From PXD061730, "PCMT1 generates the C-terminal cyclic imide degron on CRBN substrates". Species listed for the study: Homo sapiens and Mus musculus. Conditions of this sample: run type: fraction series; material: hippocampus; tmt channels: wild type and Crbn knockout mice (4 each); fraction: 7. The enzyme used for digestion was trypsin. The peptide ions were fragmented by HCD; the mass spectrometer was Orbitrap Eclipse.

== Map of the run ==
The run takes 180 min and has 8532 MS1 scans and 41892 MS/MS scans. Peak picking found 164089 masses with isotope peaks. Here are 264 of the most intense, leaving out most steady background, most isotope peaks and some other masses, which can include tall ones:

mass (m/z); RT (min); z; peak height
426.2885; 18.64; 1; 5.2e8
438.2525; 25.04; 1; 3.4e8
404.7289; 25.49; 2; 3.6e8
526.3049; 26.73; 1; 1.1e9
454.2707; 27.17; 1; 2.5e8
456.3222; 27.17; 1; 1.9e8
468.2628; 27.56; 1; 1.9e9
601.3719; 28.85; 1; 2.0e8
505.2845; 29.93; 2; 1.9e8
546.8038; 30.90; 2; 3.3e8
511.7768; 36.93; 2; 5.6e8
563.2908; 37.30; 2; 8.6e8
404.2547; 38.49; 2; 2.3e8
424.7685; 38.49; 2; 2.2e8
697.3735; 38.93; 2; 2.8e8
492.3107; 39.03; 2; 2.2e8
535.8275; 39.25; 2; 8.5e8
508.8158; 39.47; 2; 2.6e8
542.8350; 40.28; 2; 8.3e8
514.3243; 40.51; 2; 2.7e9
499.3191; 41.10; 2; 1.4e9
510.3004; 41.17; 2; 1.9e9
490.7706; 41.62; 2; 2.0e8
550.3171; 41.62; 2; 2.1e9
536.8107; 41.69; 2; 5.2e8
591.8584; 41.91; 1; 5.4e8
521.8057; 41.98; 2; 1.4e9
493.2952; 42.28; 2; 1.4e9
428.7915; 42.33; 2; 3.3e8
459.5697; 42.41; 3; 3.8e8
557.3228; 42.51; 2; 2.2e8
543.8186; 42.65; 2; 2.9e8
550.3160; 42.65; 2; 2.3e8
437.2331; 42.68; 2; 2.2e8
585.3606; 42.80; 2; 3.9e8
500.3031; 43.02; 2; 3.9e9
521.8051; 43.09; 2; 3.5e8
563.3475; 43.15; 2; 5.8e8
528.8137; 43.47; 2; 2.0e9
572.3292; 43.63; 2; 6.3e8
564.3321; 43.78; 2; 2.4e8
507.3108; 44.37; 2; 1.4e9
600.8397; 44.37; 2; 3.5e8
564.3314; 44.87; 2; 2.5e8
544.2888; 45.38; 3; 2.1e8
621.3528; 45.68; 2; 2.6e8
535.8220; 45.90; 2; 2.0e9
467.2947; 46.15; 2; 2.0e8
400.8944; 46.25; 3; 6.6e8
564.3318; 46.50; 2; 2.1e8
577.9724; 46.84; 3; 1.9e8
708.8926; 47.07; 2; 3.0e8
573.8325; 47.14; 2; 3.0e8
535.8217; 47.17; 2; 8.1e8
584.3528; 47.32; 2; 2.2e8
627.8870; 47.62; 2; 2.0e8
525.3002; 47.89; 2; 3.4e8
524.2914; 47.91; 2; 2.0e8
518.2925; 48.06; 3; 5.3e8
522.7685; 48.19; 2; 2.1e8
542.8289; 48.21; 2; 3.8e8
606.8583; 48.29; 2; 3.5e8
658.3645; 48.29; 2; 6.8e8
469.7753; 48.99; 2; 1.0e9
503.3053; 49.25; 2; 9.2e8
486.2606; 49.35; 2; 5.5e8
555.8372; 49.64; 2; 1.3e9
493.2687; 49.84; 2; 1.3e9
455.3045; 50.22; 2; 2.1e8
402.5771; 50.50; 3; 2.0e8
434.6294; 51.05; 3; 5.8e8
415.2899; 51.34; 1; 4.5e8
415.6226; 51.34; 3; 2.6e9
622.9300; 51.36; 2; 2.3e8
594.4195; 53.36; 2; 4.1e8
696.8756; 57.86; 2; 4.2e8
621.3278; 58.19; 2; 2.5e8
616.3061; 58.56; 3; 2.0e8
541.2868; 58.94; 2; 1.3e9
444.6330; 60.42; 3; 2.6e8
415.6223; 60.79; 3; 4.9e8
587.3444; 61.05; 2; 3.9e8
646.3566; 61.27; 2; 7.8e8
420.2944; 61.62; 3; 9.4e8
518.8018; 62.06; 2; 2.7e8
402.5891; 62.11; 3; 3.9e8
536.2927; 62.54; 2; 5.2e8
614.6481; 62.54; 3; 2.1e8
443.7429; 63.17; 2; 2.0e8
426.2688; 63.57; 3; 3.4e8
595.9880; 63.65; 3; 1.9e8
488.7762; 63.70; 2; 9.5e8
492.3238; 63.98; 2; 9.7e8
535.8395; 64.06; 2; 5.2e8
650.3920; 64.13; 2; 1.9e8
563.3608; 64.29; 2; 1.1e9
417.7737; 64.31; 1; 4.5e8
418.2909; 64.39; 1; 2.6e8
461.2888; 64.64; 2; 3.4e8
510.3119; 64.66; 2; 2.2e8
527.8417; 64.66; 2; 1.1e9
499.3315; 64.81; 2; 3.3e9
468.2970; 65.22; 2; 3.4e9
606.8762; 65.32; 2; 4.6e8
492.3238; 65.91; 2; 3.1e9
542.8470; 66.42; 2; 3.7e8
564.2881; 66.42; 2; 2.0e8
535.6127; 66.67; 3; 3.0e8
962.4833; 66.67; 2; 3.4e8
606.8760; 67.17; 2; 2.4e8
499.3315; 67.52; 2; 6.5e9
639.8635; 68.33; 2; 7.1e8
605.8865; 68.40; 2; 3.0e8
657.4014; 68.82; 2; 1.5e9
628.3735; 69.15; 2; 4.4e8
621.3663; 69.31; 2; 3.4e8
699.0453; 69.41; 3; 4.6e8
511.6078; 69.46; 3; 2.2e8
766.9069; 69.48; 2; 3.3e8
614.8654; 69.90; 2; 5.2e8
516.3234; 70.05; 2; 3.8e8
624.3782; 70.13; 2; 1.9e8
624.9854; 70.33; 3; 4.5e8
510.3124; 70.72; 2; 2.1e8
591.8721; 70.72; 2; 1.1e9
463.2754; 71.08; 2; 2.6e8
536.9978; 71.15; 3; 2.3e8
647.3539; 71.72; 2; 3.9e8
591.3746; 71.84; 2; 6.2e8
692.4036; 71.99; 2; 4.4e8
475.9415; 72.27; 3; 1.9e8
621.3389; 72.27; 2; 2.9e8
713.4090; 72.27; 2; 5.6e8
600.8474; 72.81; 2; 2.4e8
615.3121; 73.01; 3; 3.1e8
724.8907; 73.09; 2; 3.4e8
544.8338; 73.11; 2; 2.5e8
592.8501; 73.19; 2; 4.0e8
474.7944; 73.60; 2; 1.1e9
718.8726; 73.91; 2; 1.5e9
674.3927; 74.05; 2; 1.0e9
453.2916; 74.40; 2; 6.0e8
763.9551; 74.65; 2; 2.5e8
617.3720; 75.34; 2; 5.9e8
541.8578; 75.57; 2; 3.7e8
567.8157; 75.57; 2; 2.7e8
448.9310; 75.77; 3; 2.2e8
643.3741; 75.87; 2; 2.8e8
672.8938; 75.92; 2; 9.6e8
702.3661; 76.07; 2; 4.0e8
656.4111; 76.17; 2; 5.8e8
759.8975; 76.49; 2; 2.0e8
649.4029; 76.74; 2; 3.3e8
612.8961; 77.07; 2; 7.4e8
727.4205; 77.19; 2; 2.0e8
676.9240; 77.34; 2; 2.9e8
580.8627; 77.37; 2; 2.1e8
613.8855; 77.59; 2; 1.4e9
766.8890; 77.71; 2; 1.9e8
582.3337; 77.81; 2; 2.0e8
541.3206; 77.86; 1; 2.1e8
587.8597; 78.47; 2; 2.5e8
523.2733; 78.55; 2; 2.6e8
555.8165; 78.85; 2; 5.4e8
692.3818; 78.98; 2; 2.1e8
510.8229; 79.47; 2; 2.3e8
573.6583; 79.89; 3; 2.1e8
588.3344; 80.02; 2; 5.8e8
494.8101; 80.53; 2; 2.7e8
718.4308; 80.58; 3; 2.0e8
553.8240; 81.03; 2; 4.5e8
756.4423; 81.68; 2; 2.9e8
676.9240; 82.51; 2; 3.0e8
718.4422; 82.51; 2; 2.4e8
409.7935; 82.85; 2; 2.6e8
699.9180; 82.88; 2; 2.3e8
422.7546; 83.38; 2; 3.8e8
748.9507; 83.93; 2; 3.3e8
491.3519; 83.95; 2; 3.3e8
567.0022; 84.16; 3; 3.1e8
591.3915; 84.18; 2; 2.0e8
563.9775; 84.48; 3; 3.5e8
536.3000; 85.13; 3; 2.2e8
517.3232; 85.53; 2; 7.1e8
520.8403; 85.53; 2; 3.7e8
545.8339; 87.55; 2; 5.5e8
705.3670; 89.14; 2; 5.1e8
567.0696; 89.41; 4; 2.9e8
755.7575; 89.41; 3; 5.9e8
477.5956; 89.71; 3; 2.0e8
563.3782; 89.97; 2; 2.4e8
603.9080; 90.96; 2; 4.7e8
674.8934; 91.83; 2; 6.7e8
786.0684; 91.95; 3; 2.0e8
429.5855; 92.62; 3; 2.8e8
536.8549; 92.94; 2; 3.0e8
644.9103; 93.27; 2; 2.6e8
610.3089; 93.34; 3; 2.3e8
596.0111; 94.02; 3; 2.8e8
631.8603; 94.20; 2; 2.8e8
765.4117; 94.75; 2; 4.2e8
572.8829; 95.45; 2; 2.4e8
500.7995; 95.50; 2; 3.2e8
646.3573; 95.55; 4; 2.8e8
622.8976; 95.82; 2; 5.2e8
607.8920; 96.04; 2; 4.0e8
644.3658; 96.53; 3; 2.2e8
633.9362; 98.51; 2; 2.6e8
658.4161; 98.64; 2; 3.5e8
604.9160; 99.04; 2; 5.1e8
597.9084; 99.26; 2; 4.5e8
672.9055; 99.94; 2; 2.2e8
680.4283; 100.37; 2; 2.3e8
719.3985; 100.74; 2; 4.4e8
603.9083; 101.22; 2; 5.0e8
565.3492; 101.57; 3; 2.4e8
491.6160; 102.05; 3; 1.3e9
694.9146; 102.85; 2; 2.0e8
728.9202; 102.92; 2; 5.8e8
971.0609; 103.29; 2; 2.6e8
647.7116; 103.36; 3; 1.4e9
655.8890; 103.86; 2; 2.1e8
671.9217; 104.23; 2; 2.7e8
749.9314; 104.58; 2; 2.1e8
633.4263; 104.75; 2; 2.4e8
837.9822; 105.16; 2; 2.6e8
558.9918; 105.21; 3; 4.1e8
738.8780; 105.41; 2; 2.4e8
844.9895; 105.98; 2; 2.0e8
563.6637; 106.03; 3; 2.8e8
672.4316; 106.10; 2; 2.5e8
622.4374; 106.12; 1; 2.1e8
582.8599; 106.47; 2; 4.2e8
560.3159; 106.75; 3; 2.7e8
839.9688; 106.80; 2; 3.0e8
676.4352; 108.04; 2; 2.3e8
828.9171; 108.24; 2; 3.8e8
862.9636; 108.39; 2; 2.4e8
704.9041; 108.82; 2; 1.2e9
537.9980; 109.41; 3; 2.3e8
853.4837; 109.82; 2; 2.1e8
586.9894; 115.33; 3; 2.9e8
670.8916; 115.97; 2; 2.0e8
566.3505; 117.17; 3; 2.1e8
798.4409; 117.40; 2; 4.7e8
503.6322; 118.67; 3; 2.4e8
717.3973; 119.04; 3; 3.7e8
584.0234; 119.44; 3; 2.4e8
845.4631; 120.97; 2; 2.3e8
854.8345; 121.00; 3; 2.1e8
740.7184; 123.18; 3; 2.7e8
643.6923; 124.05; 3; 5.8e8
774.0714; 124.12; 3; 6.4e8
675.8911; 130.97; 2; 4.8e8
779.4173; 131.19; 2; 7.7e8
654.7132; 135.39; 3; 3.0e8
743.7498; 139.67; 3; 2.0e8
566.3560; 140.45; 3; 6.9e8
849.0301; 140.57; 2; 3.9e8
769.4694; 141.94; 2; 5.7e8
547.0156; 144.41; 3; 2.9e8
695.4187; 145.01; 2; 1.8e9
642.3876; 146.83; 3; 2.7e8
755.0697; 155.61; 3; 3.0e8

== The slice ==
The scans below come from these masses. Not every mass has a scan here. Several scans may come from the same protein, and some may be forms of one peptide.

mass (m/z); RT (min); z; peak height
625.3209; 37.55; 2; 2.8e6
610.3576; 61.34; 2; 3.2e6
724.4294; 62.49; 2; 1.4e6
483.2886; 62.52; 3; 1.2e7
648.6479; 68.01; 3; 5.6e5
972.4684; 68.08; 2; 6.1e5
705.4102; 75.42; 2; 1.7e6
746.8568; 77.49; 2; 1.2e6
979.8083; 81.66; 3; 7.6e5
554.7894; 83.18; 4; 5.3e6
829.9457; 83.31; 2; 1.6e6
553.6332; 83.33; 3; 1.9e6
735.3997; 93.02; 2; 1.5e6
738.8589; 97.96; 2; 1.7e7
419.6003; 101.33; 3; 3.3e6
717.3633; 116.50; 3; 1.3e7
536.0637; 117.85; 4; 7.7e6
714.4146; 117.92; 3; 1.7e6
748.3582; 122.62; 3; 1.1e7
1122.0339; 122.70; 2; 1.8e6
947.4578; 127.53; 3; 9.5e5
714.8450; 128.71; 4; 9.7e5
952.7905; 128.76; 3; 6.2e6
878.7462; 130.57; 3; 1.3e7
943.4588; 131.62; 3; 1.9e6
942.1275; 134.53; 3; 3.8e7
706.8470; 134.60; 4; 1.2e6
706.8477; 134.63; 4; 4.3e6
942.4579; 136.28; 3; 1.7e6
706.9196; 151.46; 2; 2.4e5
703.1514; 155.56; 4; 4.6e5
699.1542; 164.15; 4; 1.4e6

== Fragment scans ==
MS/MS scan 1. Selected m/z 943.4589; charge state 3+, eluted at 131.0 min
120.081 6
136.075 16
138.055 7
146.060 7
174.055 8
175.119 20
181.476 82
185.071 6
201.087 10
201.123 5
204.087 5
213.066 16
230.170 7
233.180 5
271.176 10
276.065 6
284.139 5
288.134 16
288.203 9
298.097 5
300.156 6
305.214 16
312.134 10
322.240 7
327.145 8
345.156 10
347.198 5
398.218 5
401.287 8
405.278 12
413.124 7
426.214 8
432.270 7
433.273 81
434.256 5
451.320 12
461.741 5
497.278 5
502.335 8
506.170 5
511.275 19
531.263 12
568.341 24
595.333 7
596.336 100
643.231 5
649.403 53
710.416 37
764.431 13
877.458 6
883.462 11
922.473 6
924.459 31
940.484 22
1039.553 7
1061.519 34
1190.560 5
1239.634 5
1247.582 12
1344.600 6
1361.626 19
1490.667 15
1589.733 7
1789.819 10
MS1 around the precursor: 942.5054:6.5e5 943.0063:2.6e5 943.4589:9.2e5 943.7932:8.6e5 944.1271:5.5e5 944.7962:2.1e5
Best candidate: [TMTpro]-QYPW[Trp->Kynurenin]GVAEVENGEHC[Carbamidomethyl]DFTILR
ID confidence: 90%
Could also be: none in contention
Identified fragments:
120.08 Imm-F
136.08 Imm-Y
175.12 y1
201.09 internal AE
271.18 y2-NH3
276.07 internal C[Carbamidomethyl]D
288.13 internal PW[Trp->Kynurenin]
288.20 y2
298.10 internal HC[Carbamidomethyl]
300.16 internal VAE
305.21 whole tag
345.16 internal PW[Trp->Kynurenin]G
401.29 y3
405.28 a1
413.12 internal HC[Carbamidomethyl]D
433.27 b1
502.34 y4
531.26 y8²⁺
568.34 a2
596.34 b2
649.40 y5
764.43 y6
883.46 b4
922.47 b5-H2O
924.46 y7
940.48 b5
1039.55 b6
1061.52 y8
1190.56 y9
1239.63 b8
1247.58 y10
1344.60 y11-NH3
1361.63 y11
1490.67 y12
1589.73 y13
1789.82 y15

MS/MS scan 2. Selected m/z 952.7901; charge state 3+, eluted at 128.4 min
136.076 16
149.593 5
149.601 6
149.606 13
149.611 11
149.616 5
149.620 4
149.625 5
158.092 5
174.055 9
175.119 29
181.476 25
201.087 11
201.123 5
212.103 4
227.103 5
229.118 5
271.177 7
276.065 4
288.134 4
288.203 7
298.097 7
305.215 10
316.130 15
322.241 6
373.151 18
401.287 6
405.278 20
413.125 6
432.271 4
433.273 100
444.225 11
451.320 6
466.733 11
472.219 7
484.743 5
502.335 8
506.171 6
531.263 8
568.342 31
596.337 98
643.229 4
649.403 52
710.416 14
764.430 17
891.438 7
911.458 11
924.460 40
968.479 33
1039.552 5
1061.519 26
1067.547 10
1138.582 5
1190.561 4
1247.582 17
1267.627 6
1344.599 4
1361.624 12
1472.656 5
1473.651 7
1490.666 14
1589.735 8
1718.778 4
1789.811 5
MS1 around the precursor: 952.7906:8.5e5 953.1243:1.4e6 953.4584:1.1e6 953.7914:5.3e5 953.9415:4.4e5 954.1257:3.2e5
Relative to scan 1, the neutral mass is about 27.99 Da heavier. Recurring here: that scan's y8, y8²⁺, y9, y10, y11, y12, y13 and y15. Shifted by that mass: that scan's b4 to 911.46, b5 to 968.48, b6 to 1067.55, b8 to 1267.63.
Best candidate: [TMTpro]-QYPW[Dioxidation]GVAEVENGEHC[Carbamidomethyl]DFTILR
ID confidence: 90%
Could also be: none in contention
Identified fragments:
136.08 Imm-Y
158.09 y1-NH3
175.12 y1
201.09 internal AE
201.12 internal EV-CO
229.12 internal EV
271.18 y2-NH3
276.07 internal C[Carbamidomethyl]D
288.13 internal PW[Dioxidation]-CO
288.20 y2
298.10 internal HC[Carbamidomethyl]
305.22 whole tag
316.13 internal PW[Dioxidation]
373.15 internal PW[Dioxidation]G
401.29 y3
405.28 a1
413.13 internal HC[Carbamidomethyl]D
433.27 b1
472.22 internal PW[Dioxidation]GV
502.34 y4
531.26 y8²⁺
568.34 a2
596.34 b2
649.40 y5
764.43 y6
911.46 b4
924.46 y7
968.48 b5
1039.55 a6
1061.52 y8
1067.55 b6
1138.58 b7
1190.56 y9
1247.58 y10
1267.63 b8
1344.60 y11-NH3
1361.62 y11
1472.66 y12-H2O
1473.65 y12-NH3
1490.67 y12
1589.74 y13
1718.78 y14
1789.81 y15

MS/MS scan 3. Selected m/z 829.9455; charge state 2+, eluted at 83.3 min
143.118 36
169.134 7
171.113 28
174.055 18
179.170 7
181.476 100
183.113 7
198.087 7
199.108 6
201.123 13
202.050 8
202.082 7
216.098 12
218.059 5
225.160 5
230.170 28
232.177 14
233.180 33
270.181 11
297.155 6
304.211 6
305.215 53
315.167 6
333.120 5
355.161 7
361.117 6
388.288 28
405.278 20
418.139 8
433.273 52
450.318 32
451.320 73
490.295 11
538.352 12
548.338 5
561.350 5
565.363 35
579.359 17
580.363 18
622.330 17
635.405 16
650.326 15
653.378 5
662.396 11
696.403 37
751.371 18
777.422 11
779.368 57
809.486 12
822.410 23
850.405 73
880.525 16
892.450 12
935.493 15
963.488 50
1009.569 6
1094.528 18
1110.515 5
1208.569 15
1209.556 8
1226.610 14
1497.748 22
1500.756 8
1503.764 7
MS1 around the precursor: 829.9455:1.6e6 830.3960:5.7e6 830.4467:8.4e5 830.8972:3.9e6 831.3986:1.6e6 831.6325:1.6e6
Best candidate: [TMTpro]-QGC[Carbamidomethyl]EALMNK[TMTpro]
ID confidence: 99%
Could also be: none in contention
Identified fragments:
218.06 internal GC[Carbamidomethyl]
305.22 whole tag
361.12 internal C[Carbamidomethyl]EA
405.28 a1
418.14 internal GC[Carbamidomethyl]EA
433.27 b1
451.32 y1
490.30 b2
548.34 y2-NH3
565.36 y2
622.33 a3
650.33 b3
696.40 y3
751.37 a4
779.37 b4
809.49 y4
822.41 a5
850.41 b5
880.53 y5
935.49 a6
963.49 b6
1009.57 y6
1094.53 b7
1208.57 b8
1226.61 y8

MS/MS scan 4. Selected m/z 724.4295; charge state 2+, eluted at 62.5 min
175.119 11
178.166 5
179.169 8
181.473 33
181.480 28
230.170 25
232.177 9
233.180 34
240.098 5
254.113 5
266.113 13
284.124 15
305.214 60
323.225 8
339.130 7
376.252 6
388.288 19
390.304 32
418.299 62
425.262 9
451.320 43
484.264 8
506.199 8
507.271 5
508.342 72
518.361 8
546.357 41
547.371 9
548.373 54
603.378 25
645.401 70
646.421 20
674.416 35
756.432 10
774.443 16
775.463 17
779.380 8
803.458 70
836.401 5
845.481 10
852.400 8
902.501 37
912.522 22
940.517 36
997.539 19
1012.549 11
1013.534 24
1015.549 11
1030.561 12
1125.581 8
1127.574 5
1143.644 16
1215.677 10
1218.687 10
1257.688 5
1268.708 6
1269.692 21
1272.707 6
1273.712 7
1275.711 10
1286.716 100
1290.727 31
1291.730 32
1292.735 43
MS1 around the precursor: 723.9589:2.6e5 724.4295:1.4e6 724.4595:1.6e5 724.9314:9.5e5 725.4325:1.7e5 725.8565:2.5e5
Best candidate: [TMTpro]-LQGAEHGK[TMTpro]
ID confidence: 99%
Could also be: none in contention
Identified fragments:
305.21 whole tag
390.30 a1
418.30 b1
451.32 y1
507.27 y7-NH3²⁺
508.34 y2
518.36 a2
546.36 b2
603.38 b3
645.40 y3
646.42 a4
674.42 b4
756.43 y4-H2O
774.44 y4
775.46 a5
803.46 b5
845.48 y5
902.50 y6
912.52 a6
940.52 b6
997.54 b7
1012.55 y7-H2O
1013.53 y7-NH3
1030.56 y7

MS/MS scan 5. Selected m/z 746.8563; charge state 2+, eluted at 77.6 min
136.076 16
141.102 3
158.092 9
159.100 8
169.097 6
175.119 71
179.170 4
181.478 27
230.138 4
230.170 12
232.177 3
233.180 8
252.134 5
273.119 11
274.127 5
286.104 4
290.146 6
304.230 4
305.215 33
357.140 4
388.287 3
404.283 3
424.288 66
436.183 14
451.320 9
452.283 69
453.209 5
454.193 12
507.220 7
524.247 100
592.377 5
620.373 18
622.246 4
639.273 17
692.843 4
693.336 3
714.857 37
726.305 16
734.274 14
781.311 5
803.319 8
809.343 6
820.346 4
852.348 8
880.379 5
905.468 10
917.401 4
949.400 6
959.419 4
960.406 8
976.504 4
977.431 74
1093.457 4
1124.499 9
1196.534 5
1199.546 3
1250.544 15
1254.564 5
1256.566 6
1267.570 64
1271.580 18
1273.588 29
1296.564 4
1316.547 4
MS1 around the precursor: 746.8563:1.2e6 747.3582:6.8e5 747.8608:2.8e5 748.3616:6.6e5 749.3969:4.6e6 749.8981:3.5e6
Best candidate: [TMTpro]-FPAM[Oxidation]SDAYDR
ID confidence: 99%
Could also be: none in contention
Identified fragments:
136.08 Imm-Y
141.10 internal PA-CO
158.09 y1-NH3
169.10 internal PA
175.12 y1
273.12 y2-NH3
290.15 y2
305.22 whole tag
424.29 a1
436.18 y3-NH3
452.28 b1
453.21 y3
507.22 y4-NH3
524.25 y4
592.38 a3
620.37 b3
622.25 y5-NH3
639.27 y5
714.86 prec-CH4SO²⁺
726.31 y6
809.34 y7-CH4SO
880.38 y8-CH4SO
905.47 b6-CH4SO
976.50 b7-CH4SO
977.43 y9-CH4SO

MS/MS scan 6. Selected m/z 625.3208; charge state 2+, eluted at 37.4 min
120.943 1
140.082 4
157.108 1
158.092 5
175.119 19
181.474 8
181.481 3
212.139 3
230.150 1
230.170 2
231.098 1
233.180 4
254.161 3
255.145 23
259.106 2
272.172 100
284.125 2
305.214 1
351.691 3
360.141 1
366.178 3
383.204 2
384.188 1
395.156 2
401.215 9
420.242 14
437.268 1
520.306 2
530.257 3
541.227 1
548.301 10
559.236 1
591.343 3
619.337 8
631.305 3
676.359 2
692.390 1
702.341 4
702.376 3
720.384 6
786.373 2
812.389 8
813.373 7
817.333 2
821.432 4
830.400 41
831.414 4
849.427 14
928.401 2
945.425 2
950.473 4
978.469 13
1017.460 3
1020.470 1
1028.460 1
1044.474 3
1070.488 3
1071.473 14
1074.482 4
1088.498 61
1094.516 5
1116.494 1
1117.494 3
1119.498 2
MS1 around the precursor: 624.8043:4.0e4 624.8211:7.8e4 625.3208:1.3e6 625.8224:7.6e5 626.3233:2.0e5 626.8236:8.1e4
Best candidate: [TMTpro]-DQATEEPR
ID confidence: 99%
Could also be: none in contention
Identified fragments:
157.11 y1-H2O
158.09 y1-NH3
175.12 y1
231.10 internal TE
254.16 y2-H2O
255.15 y2-NH3
272.17 y2
305.21 whole tag
360.14 internal TEE
383.20 y3-H2O
384.19 y3-NH3
401.22 y3
420.24 b1
520.31 a2
530.26 y4
548.30 b2
591.34 a3
619.34 b3
631.31 y5
692.39 a4
702.34 y6
702.38 b4-H2O
720.38 b4
812.39 y7-H2O
813.37 y7-NH3
821.43 a5
830.40 y7
831.41 b5-H2O
849.43 b5
950.47 a6
978.47 b6

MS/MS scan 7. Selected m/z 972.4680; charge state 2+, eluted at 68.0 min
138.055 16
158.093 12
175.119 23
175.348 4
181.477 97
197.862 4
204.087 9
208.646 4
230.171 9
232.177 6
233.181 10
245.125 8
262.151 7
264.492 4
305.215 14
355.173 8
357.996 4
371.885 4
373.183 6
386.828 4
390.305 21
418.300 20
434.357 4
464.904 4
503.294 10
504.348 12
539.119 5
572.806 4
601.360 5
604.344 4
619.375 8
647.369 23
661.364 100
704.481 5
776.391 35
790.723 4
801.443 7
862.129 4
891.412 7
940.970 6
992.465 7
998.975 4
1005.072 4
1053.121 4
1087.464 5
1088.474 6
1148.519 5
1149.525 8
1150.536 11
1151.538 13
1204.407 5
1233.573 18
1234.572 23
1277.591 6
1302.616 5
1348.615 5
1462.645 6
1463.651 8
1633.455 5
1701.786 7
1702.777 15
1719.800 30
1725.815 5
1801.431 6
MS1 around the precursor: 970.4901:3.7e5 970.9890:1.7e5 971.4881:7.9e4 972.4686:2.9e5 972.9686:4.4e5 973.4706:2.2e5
Best candidate: [TMTpro]-LNDM[Oxidation]ASTDDGTLQSR
ID confidence: 99%
Could also be: none in contention
Identified fragments:
158.09 y1-NH3
175.12 y1
245.13 y2-NH3
262.15 y2
305.22 whole tag
373.18 y3-NH3
390.31 a1
418.30 b1
503.29 y4
504.35 a2
604.34 y5
619.38 a3
647.37 b3
661.36 y6
776.39 y7
801.44 b5-CH4SO
891.41 y8
992.47 y9
1150.54 y11
1151.54 y11 isotope
1233.57 y12-CH4SO
1234.57 y12-CH4SO isotope
1462.65 y14-CH4SO
1463.65 y14-CH4SO isotope

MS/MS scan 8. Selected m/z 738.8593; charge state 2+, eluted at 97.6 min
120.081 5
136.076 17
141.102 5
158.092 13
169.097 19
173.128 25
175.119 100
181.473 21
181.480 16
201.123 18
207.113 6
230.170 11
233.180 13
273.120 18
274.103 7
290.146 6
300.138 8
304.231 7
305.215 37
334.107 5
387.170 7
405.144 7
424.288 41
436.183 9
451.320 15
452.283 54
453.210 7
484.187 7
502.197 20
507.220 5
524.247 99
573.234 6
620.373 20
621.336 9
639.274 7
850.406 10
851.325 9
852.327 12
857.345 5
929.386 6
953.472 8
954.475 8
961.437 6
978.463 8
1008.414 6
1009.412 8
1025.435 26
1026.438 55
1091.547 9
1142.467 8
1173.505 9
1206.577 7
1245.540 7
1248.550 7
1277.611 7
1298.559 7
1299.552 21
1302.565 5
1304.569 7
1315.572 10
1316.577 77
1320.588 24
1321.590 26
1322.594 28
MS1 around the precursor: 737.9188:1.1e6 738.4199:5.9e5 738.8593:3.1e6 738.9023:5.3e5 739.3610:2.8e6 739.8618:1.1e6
Against scan 5, this peptide measures about 15.99 Da lighter. The peaks in common include scan 5's b1, b3, y1, y2, y3, y4 and y5.
Best candidate: [TMTpro]-FPAMSDAYDR
ID confidence: 99%
Could also be: none in contention
Identified fragments:
120.08 Imm-F
136.08 Imm-Y
141.10 internal PA-CO
158.09 y1-NH3
169.10 internal PA
175.12 y1
273.12 y2-NH3
274.10 internal SDA
290.15 y2
300.14 internal PAM
305.22 whole tag
334.11 internal MSD
387.17 internal PAMS
405.14 internal AMSD
424.29 a1
436.18 y3-NH3
452.28 b1
453.21 y3
502.20 internal PAMSD
507.22 y4-NH3
524.25 y4
573.23 internal PAMSDA
620.37 b3
639.27 y5
857.35 y7
953.47 b6
954.48 b6 isotope
1008.41 y9-NH3
1025.44 y9

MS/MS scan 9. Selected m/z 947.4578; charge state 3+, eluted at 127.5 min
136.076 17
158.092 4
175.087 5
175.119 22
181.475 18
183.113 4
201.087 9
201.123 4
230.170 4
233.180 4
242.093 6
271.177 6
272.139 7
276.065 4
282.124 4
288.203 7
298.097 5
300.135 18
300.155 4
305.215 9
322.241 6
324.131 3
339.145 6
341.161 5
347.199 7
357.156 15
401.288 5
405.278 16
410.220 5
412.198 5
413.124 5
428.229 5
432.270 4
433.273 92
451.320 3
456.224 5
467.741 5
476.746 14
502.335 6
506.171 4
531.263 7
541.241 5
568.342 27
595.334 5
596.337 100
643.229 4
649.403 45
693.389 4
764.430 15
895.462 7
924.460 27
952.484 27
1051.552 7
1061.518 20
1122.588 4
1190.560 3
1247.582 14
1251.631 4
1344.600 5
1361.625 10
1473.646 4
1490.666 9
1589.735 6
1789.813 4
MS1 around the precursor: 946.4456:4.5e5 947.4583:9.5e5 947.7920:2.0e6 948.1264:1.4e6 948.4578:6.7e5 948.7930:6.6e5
Against scan 1, this peptide measures about 12.00 Da heavier. The peaks in common include that scan's y8, y8²⁺, y9, y10, y11, y12, y13 and y15. Shifted by that mass: scan 1's b4 to 895.46, b5 to 952.48, b6 to 1051.55, b8 to 1251.63.
Best candidate: [TMTpro]-QYPW[Oxidation]GVAEVENGEHC[Carbamidomethyl]DFTILR
ID confidence: 90%
Could also be: none in contention
Identified fragments:
136.08 Imm-Y
158.09 y1-NH3
175.12 y1
201.09 internal AE
271.18 y2-NH3
272.14 internal PW[Oxidation]-CO
276.07 internal C[Carbamidomethyl]D
288.20 y2
298.10 internal HC[Carbamidomethyl]
300.14 internal PW[Oxidation]
300.16 internal VAE
305.22 whole tag
324.13 internal GEH
357.16 internal PW[Oxidation]G
401.29 y3
405.28 a1
413.12 internal HC[Carbamidomethyl]D
433.27 b1
456.22 internal PW[Oxidation]GV
502.34 y4
531.26 y8²⁺
568.34 a2
596.34 b2
649.40 y5
693.39 b3
764.43 y6
895.46 b4
924.46 y7
952.48 b5
1051.55 b6
1061.52 y8
1122.59 b7
1190.56 y9
1247.58 y10
1251.63 b8
1344.60 y11-NH3
1361.63 y11
1473.65 y12-NH3
1490.67 y12
1589.74 y13
1789.81 y15

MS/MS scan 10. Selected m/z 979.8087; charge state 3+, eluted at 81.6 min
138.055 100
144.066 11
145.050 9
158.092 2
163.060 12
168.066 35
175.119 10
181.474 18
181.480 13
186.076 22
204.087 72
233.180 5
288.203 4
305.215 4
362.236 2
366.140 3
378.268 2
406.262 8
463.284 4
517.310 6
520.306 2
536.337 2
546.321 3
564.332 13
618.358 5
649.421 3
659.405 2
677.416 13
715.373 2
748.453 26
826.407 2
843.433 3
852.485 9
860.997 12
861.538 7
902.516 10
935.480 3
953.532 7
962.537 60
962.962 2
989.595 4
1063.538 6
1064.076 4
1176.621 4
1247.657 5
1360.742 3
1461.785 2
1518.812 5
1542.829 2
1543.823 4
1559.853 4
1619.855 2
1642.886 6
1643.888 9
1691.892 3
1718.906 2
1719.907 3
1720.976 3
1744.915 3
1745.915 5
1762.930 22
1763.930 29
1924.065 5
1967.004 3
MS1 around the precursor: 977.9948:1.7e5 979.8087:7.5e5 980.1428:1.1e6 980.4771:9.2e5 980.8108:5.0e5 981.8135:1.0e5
Best candidate: [TMTpro]-TGTIAIQN[Glycan:HexNAc2Hex5]TTQLR
ID confidence: 90%
Could also be: none in contention
Identified fragments:
138.06 ox HexNAc fragment
144.07 ox HexNAc fragment
158.09 y1-NH3
168.07 ox HexNAc-2H2O
175.12 y1
186.08 ox HexNAc-H2O
204.09 ox HexNAc
288.20 y2
305.22 whole tag
366.14 ox HexHexNAc
378.27 a1
406.26 b1
463.28 b2
517.31 y4
536.34 a3
546.32 b3-H2O
564.33 b3
618.36 y5
649.42 a4
659.41 b4-H2O
677.42 b4
715.37 y6-NH3
748.45 b5
843.43 y7-NH3
861.00 Y0²⁺
861.54 b6
962.54 Y1²⁺
989.60 b7
1064.08 Y2²⁺
1720.98 Y0
1924.07 Y1

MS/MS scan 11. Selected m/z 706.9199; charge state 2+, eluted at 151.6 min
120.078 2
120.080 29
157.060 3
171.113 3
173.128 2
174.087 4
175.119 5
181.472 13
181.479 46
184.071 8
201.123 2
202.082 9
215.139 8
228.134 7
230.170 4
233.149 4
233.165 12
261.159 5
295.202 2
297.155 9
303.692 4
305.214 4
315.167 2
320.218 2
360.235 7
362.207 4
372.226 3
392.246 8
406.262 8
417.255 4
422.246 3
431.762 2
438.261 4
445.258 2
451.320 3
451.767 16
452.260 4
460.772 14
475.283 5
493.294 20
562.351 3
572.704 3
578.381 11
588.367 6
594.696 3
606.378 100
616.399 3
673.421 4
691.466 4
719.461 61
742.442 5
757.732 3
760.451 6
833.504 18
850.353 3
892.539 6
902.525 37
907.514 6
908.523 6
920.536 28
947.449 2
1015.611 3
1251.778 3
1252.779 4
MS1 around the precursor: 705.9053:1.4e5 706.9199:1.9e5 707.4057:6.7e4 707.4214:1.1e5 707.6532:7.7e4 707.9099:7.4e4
Best candidate: [TMTpro]-STLINSLFLT
ID confidence: 99%
Could also be: none in contention
Identified fragments:
120.08 Imm-F
173.13 internal SL-CO
174.09 internal NS-CO
184.07 internal NS-H2O
201.12 internal SL
202.08 internal NS
215.14 y2-H2O
228.13 internal IN
233.15 y2
233.17 internal LF-CO
261.16 internal LF
297.16 internal INS-H2O
305.21 whole tag
315.17 internal INS
362.21 y3-H2O
392.25 b1
475.28 b2-H2O
493.29 b2
578.38 a3
588.37 b3-H2O
606.38 b3
691.47 a4
719.46 b4
833.50 b5
892.54 a6
902.53 b6-H2O
920.54 b6
1015.61 b7-H2O

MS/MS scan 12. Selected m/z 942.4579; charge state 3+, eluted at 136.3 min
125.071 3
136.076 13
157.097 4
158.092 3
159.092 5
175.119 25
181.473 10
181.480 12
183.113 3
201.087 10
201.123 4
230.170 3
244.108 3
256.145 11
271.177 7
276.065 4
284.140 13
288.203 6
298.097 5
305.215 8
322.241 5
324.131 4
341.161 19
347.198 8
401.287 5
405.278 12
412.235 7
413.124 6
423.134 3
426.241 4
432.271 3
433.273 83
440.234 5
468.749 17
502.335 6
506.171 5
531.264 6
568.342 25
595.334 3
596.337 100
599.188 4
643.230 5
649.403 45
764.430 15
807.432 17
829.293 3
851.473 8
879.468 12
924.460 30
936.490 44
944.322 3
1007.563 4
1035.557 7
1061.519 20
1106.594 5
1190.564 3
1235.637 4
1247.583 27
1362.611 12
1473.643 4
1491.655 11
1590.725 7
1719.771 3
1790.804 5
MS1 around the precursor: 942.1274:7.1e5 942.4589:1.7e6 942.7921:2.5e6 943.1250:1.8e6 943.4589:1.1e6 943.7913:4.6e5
Relative to scan 1, this peptide measures about 3.00 Da lighter. Shared peaks include scan 1's y4, y5, y6, y7, y8, y8²⁺, y9 and y10.
Best candidate: [TMTpro]-QYPWGVAEVEN[Deamidated]GEHC[Carbamidomethyl]DFTILR
ID confidence: 99%
Could also be: none in contention
Identified fragments:
136.08 Imm-Y
157.10 internal GV
158.09 y1-NH3
159.09 Imm-W
175.12 y1
201.09 internal AE
244.11 internal WG
256.15 internal PW-CO
271.18 y2-NH3
276.07 internal C[Carbamidomethyl]D
284.14 internal PW
288.20 y2
298.10 internal HC[Carbamidomethyl]
305.22 whole tag
324.13 internal GEH
341.16 internal PWG
401.29 y3
405.28 a1
413.12 internal HC[Carbamidomethyl]D
423.13 internal C[Carbamidomethyl]DF
433.27 b1
502.34 y4
531.26 y8²⁺
568.34 a2
596.34 b2
649.40 y5
764.43 y6
851.47 a4
879.47 b4
924.46 y7
936.49 b5
1007.56 a6
1035.56 b6
1061.52 y8
1106.59 b7
1190.56 y9
1235.64 b8
1247.58 y10
1362.61 y11
1473.64 y12-H2O
1491.66 y12
1590.73 y13
1719.77 y14
1790.80 y15

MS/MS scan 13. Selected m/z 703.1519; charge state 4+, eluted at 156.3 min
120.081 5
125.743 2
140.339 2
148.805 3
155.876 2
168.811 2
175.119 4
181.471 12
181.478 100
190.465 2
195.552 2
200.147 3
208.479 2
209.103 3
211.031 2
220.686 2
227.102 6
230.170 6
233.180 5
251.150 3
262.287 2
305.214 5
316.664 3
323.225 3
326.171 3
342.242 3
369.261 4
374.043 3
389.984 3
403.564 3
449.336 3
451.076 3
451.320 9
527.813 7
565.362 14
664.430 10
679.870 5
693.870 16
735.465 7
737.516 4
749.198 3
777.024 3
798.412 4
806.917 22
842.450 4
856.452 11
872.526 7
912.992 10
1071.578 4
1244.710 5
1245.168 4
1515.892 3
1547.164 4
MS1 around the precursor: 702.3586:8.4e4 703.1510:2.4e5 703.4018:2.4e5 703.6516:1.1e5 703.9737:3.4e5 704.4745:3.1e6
Best candidate: [TMTpro]-K[TMTpro]W[Oxidation]DTC[Carbamidomethyl]APEVILHAVGGK[TMTpro]
ID confidence: 75%
Could also be: none in contention
Identified fragments:
305.21 whole tag
326.17 internal PEV
369.26 b1²⁺
451.32 y1
527.81 b3²⁺
565.36 y3
664.43 y4
693.87 b6²⁺
735.47 y5
737.52 b1
806.92 b8²⁺
856.45 b9²⁺
872.53 y6
912.99 b10²⁺

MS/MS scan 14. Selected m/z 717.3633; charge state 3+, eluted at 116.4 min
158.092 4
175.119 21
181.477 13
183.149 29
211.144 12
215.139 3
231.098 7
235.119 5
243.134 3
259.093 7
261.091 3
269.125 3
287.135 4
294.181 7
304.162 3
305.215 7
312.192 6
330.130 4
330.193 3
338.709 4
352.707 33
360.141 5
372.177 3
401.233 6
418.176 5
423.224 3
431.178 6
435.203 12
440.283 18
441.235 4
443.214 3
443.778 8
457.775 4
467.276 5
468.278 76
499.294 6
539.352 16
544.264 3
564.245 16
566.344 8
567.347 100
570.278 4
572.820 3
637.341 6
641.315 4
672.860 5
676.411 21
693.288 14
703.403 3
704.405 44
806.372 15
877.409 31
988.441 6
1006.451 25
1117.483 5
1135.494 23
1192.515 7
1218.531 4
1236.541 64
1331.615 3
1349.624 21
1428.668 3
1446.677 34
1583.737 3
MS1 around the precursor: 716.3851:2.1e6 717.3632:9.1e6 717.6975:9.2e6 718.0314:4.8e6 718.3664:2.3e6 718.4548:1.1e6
Best candidate: [TMTpro]-YVHPLTEEAIEEMER
ID confidence: 99%
Could also be: none in contention
Identified fragments:
158.09 y1-NH3
175.12 y1
183.15 internal PL-CO
211.14 internal PL
215.14 internal LT
231.10 internal TE
235.12 internal HP
243.13 internal IE
259.09 internal EE
261.09 internal EM
287.14 y2-NH3
294.18 internal PLT-H2O
304.16 y2
305.22 whole tag
312.19 internal PLT
330.13 internal EEA
352.71 b3²⁺
360.14 internal TEE
372.18 internal IEE
401.23 b4²⁺
418.18 y3-NH3
431.18 internal TEEA
435.20 y3
440.28 a1
441.24 internal PLTE
443.21 internal EEAI
457.78 b5²⁺
468.28 b1
499.29 b6-H2O²⁺
539.35 a2
564.25 y4
567.35 b2
570.28 internal PLTEE
572.82 b7²⁺
637.34 b8²⁺
641.32 internal PLTEEA
672.86 b9²⁺
676.41 a3
693.29 y5
704.41 b3
806.37 y6
877.41 y7
988.44 y8-H2O
1006.45 y8
1117.48 y9-H2O
1135.49 y9
1218.53 y10-H2O
1236.54 y10
1331.62 y11-H2O
1349.62 y11
1428.67 y12-H2O
1446.68 y12
1583.74 y13

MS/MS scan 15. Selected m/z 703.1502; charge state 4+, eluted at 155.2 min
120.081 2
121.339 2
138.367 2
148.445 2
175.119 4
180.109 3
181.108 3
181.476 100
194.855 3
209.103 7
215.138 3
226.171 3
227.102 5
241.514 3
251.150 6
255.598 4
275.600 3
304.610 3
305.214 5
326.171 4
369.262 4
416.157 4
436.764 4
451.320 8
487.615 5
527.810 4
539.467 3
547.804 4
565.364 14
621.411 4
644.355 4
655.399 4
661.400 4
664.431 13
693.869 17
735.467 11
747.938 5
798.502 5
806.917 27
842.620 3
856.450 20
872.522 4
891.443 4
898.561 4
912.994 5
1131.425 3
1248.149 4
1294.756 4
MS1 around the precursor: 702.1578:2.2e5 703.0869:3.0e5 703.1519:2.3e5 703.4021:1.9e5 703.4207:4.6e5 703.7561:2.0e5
Best candidate: [TMTpro]-K[TMTpro]W[Oxidation]DTC[Carbamidomethyl]APEVILHAVGGK[TMTpro]
ID confidence: 75%
Could also be: none in contention
Identified fragments:
305.21 whole tag
326.17 internal PEV
369.26 b1²⁺
436.76 y6²⁺
451.32 y1
527.81 b3²⁺
565.36 y3
655.40 y10-NH3²⁺
664.43 y4
693.87 b6²⁺
735.47 y5
806.92 b8²⁺
856.45 b9²⁺
872.52 y6
912.99 b10²⁺

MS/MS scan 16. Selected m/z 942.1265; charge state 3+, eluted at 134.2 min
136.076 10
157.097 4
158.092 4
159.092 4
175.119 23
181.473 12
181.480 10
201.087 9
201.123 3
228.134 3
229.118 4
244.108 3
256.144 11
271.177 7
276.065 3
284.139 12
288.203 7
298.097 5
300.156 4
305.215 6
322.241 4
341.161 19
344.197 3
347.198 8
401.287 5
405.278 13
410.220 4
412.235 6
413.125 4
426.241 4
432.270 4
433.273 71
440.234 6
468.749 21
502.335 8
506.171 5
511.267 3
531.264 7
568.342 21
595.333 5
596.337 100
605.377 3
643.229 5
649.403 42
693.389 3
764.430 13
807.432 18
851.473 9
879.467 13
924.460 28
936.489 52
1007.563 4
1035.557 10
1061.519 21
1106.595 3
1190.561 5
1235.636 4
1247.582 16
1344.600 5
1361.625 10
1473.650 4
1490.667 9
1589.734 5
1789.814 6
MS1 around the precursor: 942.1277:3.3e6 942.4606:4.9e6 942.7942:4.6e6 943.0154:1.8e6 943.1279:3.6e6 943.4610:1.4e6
Against scan 12, this peptide measures about 0.99 Da lighter. Shared peaks include scan 12's y4, y5, y6, y7, y8, y8²⁺, y9 and y10. Moved by the same mass: that scan's y11 to 1361.63, y12 to 1490.67, y13 to 1589.73, y15 to 1789.81.
Best candidate: [TMTpro]-QYPWGVAEVENGEHC[Carbamidomethyl]DFTILR
ID confidence: 99%
Could also be: none in contention
Identified fragments:
136.08 Imm-Y
157.10 internal GV
158.09 y1-NH3
159.09 Imm-W
175.12 y1
201.09 internal AE
201.12 internal EV-CO
228.13 internal GVA
229.12 internal EV
244.11 internal WG
256.14 internal PW-CO
271.18 y2-NH3
276.07 internal C[Carbamidomethyl]D
284.14 internal PW
288.20 y2
298.10 internal HC[Carbamidomethyl]
300.16 internal VAE
305.22 whole tag
341.16 internal PWG
401.29 y3
405.28 a1
413.13 internal HC[Carbamidomethyl]D
433.27 b1
502.34 y4
511.27 internal PWGVA
531.26 y8²⁺
568.34 a2
596.34 b2
649.40 y5
693.39 b3
764.43 y6
851.47 a4
879.47 b4
924.46 y7
936.49 b5
1007.56 a6
1035.56 b6
1061.52 y8
1106.60 b7
1190.56 y9
1235.64 b8
1247.58 y10
1344.60 y11-NH3
1361.63 y11
1473.65 y12-NH3
1490.67 y12
1589.73 y13
1789.81 y15

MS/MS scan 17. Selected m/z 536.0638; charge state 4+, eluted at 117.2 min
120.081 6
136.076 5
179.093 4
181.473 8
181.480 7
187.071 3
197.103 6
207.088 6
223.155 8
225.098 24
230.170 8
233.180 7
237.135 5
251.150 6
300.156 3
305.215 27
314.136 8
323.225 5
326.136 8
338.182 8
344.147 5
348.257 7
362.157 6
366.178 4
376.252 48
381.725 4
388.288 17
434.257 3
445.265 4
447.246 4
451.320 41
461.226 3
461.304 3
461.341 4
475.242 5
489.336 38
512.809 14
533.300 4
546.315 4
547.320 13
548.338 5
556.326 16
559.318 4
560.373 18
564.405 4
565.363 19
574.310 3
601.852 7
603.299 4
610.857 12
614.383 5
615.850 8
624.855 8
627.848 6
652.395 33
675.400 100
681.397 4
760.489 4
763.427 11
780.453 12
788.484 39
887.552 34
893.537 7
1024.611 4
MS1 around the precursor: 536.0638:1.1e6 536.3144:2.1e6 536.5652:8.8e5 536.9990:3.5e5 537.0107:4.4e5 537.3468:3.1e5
Best candidate: [TMTpro]-ALADLVHSHIQSNK[TMTpro]
ID confidence: 99%
Could also be: none in contention
Identified fragments:
187.07 internal AD
197.10 internal HS-CO
207.09 internal HS-H2O
223.16 internal HI-CO
225.10 internal HS
237.14 internal VH
251.15 internal HI
300.16 internal LAD
305.22 whole tag
338.18 internal SHI
344.15 internal HSH-H2O
348.26 a1
362.16 internal HSH
376.25 b1
381.73 y4-H2O²⁺
451.32 y1
461.23 internal VHSH
461.34 a2
475.24 internal HSHI
489.34 b2
512.81 b7²⁺
547.32 b8-H2O²⁺
548.34 y2-NH3
556.33 b8²⁺
559.32 y7²⁺
560.37 b3
565.36 y2
615.85 b9-H2O²⁺
624.86 b9²⁺
627.85 y8²⁺
652.40 y3
675.40 b4
681.40 b10²⁺
760.49 a5
763.43 y4-NH3
780.45 y4
788.48 b5
887.55 b6
893.54 y5
1024.61 b7

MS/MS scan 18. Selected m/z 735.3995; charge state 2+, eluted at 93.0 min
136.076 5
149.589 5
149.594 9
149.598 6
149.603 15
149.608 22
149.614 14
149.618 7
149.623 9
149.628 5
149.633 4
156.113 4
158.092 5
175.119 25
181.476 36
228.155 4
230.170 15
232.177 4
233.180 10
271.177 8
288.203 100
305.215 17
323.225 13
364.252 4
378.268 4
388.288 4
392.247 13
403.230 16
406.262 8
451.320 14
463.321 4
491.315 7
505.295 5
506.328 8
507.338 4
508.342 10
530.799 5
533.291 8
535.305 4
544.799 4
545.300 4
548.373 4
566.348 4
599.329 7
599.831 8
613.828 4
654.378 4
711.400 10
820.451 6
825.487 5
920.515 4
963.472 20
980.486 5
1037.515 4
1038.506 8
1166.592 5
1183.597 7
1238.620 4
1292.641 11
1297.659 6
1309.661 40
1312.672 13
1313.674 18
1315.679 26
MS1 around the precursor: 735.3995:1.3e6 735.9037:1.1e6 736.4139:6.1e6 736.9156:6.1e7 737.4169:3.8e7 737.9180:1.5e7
Best candidate: [TMTpro]-SVYGLQN[Deamidated]DIR
ID confidence: 90%
Could also be: [TMTpro]-SVYGLQ[Deamidated]NDIR - 10%
Positional isomers that this scan does not fully resolve.
Identified fragments, taking the likeliest candidate:
136.08 Imm-Y
158.09 y1-NH3
175.12 y1
271.18 y2-NH3
288.20 y2
305.22 whole tag
364.25 a1
392.25 b1
403.23 y3
463.32 a2
491.32 b2
654.38 b3
711.40 b4

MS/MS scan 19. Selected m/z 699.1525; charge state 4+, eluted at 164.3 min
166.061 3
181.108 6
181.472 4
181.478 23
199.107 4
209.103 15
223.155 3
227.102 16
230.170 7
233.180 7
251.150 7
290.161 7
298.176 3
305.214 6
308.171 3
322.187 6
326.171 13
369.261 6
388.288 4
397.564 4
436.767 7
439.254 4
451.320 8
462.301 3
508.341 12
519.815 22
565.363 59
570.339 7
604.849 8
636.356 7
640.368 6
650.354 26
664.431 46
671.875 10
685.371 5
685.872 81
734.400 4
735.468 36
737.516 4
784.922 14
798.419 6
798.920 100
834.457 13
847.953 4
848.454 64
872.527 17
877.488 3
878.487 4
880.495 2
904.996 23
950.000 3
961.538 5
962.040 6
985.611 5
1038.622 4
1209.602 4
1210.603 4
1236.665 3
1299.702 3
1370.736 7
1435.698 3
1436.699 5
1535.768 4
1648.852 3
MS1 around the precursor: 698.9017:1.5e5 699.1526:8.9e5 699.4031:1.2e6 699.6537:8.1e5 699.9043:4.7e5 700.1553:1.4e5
Best candidate: [TMTpro]-K[TMTpro]WDTC[Carbamidomethyl]APEVILHAVGGK[TMTpro]
ID confidence: 99%
Could also be: none in contention
Identified fragments:
181.11 internal HA-CO
199.11 internal PE-CO
209.10 internal HA
223.16 internal LH-CO
227.10 internal PE
251.15 internal LH
305.21 whole tag
308.17 internal HAV
322.19 internal LHA
326.17 internal PEV
369.26 b1²⁺
436.77 y6²⁺
439.25 internal PEVI
451.32 y1
462.30 b2²⁺
508.34 y2
519.82 b3²⁺
565.36 y3
570.34 b4²⁺
650.35 b5²⁺
664.43 y4
685.87 b6²⁺
734.40 b7²⁺
735.47 y5
737.52 b1
798.92 b8²⁺
848.45 b9²⁺
872.53 y6
878.49 y14²⁺
905.00 b10²⁺
961.54 b11²⁺
962.04 b11²⁺ isotope
985.61 y7
1038.62 b3
1299.70 b5
1370.74 b6

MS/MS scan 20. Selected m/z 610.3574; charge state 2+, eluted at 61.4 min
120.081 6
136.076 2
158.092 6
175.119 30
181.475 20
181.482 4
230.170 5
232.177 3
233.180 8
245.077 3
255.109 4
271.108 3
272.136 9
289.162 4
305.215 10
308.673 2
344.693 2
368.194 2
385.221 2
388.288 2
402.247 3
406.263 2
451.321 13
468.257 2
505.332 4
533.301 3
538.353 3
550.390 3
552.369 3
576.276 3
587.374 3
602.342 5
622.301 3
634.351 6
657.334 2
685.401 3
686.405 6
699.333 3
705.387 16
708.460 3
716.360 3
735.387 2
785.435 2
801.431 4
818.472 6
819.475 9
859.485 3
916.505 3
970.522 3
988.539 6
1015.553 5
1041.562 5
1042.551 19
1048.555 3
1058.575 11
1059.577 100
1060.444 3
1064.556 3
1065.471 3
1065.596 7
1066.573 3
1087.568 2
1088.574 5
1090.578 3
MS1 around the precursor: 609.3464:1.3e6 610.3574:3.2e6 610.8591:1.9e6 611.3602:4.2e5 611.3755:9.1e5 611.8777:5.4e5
Best candidate: [TMTpro]-GGNTAILNR
ID confidence: 99%
Could also be: none in contention
Identified fragments:
158.09 y1-NH3
175.12 y1
272.14 y2-NH3
289.16 y2
305.22 whole tag
385.22 y3-NH3
402.25 y3
533.30 b3
634.35 b4
705.39 b5
818.47 b6

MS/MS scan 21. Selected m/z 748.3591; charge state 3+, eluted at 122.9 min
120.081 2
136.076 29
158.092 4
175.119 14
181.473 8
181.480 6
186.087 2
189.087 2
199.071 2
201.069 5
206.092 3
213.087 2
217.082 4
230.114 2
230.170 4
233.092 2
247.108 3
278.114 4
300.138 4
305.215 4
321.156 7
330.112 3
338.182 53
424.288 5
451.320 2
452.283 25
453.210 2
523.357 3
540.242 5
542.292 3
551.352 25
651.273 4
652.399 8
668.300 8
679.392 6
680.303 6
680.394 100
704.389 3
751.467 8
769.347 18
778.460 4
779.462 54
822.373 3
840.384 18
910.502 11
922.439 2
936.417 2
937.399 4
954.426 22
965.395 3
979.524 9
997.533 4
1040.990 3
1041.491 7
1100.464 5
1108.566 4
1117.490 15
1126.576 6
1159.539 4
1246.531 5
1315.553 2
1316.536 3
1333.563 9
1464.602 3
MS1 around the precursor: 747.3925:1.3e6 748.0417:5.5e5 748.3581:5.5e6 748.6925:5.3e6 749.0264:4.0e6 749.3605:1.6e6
Best candidate: [TMTpro]-FVEVMSEYNATQSDYR
ID confidence: 99%
Could also be: none in contention
Identified fragments:
120.08 Imm-F
136.08 Imm-Y
158.09 y1-NH3
175.12 y1
186.09 internal NA
189.09 internal SE-CO
199.07 internal SE-H2O
217.08 internal SE
230.11 internal TQ
278.11 internal YN
305.22 whole tag
321.16 y2-NH3
338.18 y2
424.29 a1
452.28 b1
453.21 y3
523.36 a2
540.24 y4
551.35 b2
651.27 y5-NH3
652.40 a3
668.30 y5
680.39 b3
751.47 a4
769.35 y6
779.46 b4
822.37 y7-H2O
840.38 y7
910.50 b5
936.42 y8-H2O
937.40 y8-NH3
954.43 y8
979.52 b6-H2O
997.53 b6
1100.46 y9-NH3
1108.57 b7-H2O
1117.49 y9
1126.58 b7
1246.53 y10
1315.55 y11-H2O
1316.54 y11-NH3
1333.56 y11
1464.60 y12

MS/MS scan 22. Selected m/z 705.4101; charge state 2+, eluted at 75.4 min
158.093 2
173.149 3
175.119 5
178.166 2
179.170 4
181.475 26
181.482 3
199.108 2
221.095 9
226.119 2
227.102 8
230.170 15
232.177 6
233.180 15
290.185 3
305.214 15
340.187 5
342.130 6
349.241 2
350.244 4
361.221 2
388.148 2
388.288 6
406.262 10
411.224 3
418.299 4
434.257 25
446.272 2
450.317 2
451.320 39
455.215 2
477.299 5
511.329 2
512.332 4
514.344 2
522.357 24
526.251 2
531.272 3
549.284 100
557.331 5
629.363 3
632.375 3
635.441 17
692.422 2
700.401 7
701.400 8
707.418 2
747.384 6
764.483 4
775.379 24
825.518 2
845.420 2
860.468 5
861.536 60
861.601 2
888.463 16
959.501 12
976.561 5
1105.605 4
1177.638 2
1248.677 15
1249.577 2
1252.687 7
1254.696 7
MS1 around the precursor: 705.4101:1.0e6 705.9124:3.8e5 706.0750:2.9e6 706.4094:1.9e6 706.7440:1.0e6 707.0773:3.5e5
Best candidate: [TMTpro]-EDPELAK[TMTpro]
ID confidence: 99%
Could also be: none in contention
Identified fragments:
199.11 internal PE-CO
227.10 internal PE
305.21 whole tag
340.19 internal PEL
342.13 internal DPE
406.26 a1
411.22 internal PELA
434.26 b1
451.32 y1
455.22 internal DPEL
522.36 y2
531.27 b2-H2O
549.28 b2
635.44 y3
747.38 a4
764.48 y4
775.38 b4
860.47 a5
861.54 y5
888.46 b5
959.50 b6
976.56 y6

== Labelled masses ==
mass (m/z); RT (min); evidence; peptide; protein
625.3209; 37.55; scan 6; [TMTpro]-DQATEEPR; Fat1
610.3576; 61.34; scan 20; [TMTpro]-GGNTAILNR; Fat1
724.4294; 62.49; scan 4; [TMTpro]-LQGAEHGK[TMTpro]; Dync1li2
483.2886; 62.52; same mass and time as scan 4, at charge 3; [TMTpro]-LQGAEHGK[TMTpro]; Dync1li2
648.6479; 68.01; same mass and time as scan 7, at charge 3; [TMTpro]-LNDM[Oxidation]ASTDDGTLQSR; Ranbp3
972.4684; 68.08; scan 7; [TMTpro]-LNDM[Oxidation]ASTDDGTLQSR; Ranbp3
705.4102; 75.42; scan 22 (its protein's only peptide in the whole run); [TMTpro]-EDPELAK[TMTpro]; Trip12 (rests on one peptide)
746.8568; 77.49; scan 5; [TMTpro]-FPAM[Oxidation]SDAYDR; Pnp
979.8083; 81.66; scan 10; [TMTpro]-TGTIAIQN[Glycan:HexNAc2Hex5]TTQLR; Fat1
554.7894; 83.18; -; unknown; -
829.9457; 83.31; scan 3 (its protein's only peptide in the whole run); [TMTpro]-QGC[Carbamidomethyl]EALMNK[TMTpro]; Fzd7 (or a close relative) (rests on one peptide)
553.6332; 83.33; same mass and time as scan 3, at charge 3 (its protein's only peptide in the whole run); [TMTpro]-QGC[Carbamidomethyl]EALMNK[TMTpro]; Fzd7 (or a close relative) (rests on one peptide)
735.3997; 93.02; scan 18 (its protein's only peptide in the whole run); [TMTpro]-SVYGLQN[Deamidated]DIR (site uncertain); Rgs7 (rests on one peptide)
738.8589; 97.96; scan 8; [TMTpro]-FPAMSDAYDR; Pnp
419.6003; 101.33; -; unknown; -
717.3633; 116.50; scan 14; [TMTpro]-YVHPLTEEAIEEMER; Fech
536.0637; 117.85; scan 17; [TMTpro]-ALADLVHSHIQSNK[TMTpro]; Fech
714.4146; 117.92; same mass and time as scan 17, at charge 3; [TMTpro]-ALADLVHSHIQSNK[TMTpro]; Fech
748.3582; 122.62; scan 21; [TMTpro]-FVEVMSEYNATQSDYR; Stx1a
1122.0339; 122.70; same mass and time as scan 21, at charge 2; [TMTpro]-FVEVMSEYNATQSDYR; Stx1a
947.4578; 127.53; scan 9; [TMTpro]-QYPW[Oxidation]GVAEVENGEHC[Carbamidomethyl]DFTILR; Septin7
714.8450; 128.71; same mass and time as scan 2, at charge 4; [TMTpro]-QYPW[Dioxidation]GVAEVENGEHC[Carbamidomethyl]DFTILR; Septin7
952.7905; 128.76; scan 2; [TMTpro]-QYPW[Dioxidation]GVAEVENGEHC[Carbamidomethyl]DFTILR; Septin7
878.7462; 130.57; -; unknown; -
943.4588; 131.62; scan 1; [TMTpro]-QYPW[Trp->Kynurenin]GVAEVENGEHC[Carbamidomethyl]DFTILR; Septin7
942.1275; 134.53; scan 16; [TMTpro]-QYPWGVAEVENGEHC[Carbamidomethyl]DFTILR; Septin7
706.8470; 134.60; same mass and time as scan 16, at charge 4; [TMTpro]-QYPWGVAEVENGEHC[Carbamidomethyl]DFTILR; Septin7
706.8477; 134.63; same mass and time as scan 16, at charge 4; [TMTpro]-QYPWGVAEVENGEHC[Carbamidomethyl]DFTILR; Septin7
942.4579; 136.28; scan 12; [TMTpro]-QYPWGVAEVEN[Deamidated]GEHC[Carbamidomethyl]DFTILR; Septin7
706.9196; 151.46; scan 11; [TMTpro]-STLINSLFLT; Septin7 (or a close relative)
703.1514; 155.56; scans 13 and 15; [TMTpro]-K[TMTpro]W[Oxidation]DTC[Carbamidomethyl]APEVILHAVGGK[TMTpro] (uncertain); Bpnt1, if the peptide is right
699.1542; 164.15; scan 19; [TMTpro]-K[TMTpro]WDTC[Carbamidomethyl]APEVILHAVGGK[TMTpro]; Bpnt1

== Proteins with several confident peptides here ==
- Scans 1, 2, 9, 11, 12 and 16: 2 peptides of Septin-7 (Septin7, O55131). These scans cover residues 63-72 and 265-285 of its 436 residues. 1 of the peptides could also come from a close relative.
- Scans 6, 10 and 20: 3 peptides of FAT atypical cadherin 1 (Fat1, A0A1L1SQU7). These scans cover residues 103-111, 900-907 and 1958-1970 of its 4645 residues.
- Scans 14 and 17: 2 peptides of Ferrochelatase, mitochondrial (Fech, P22315). These scans cover residues 164-178 and 379-392 of its 422 residues.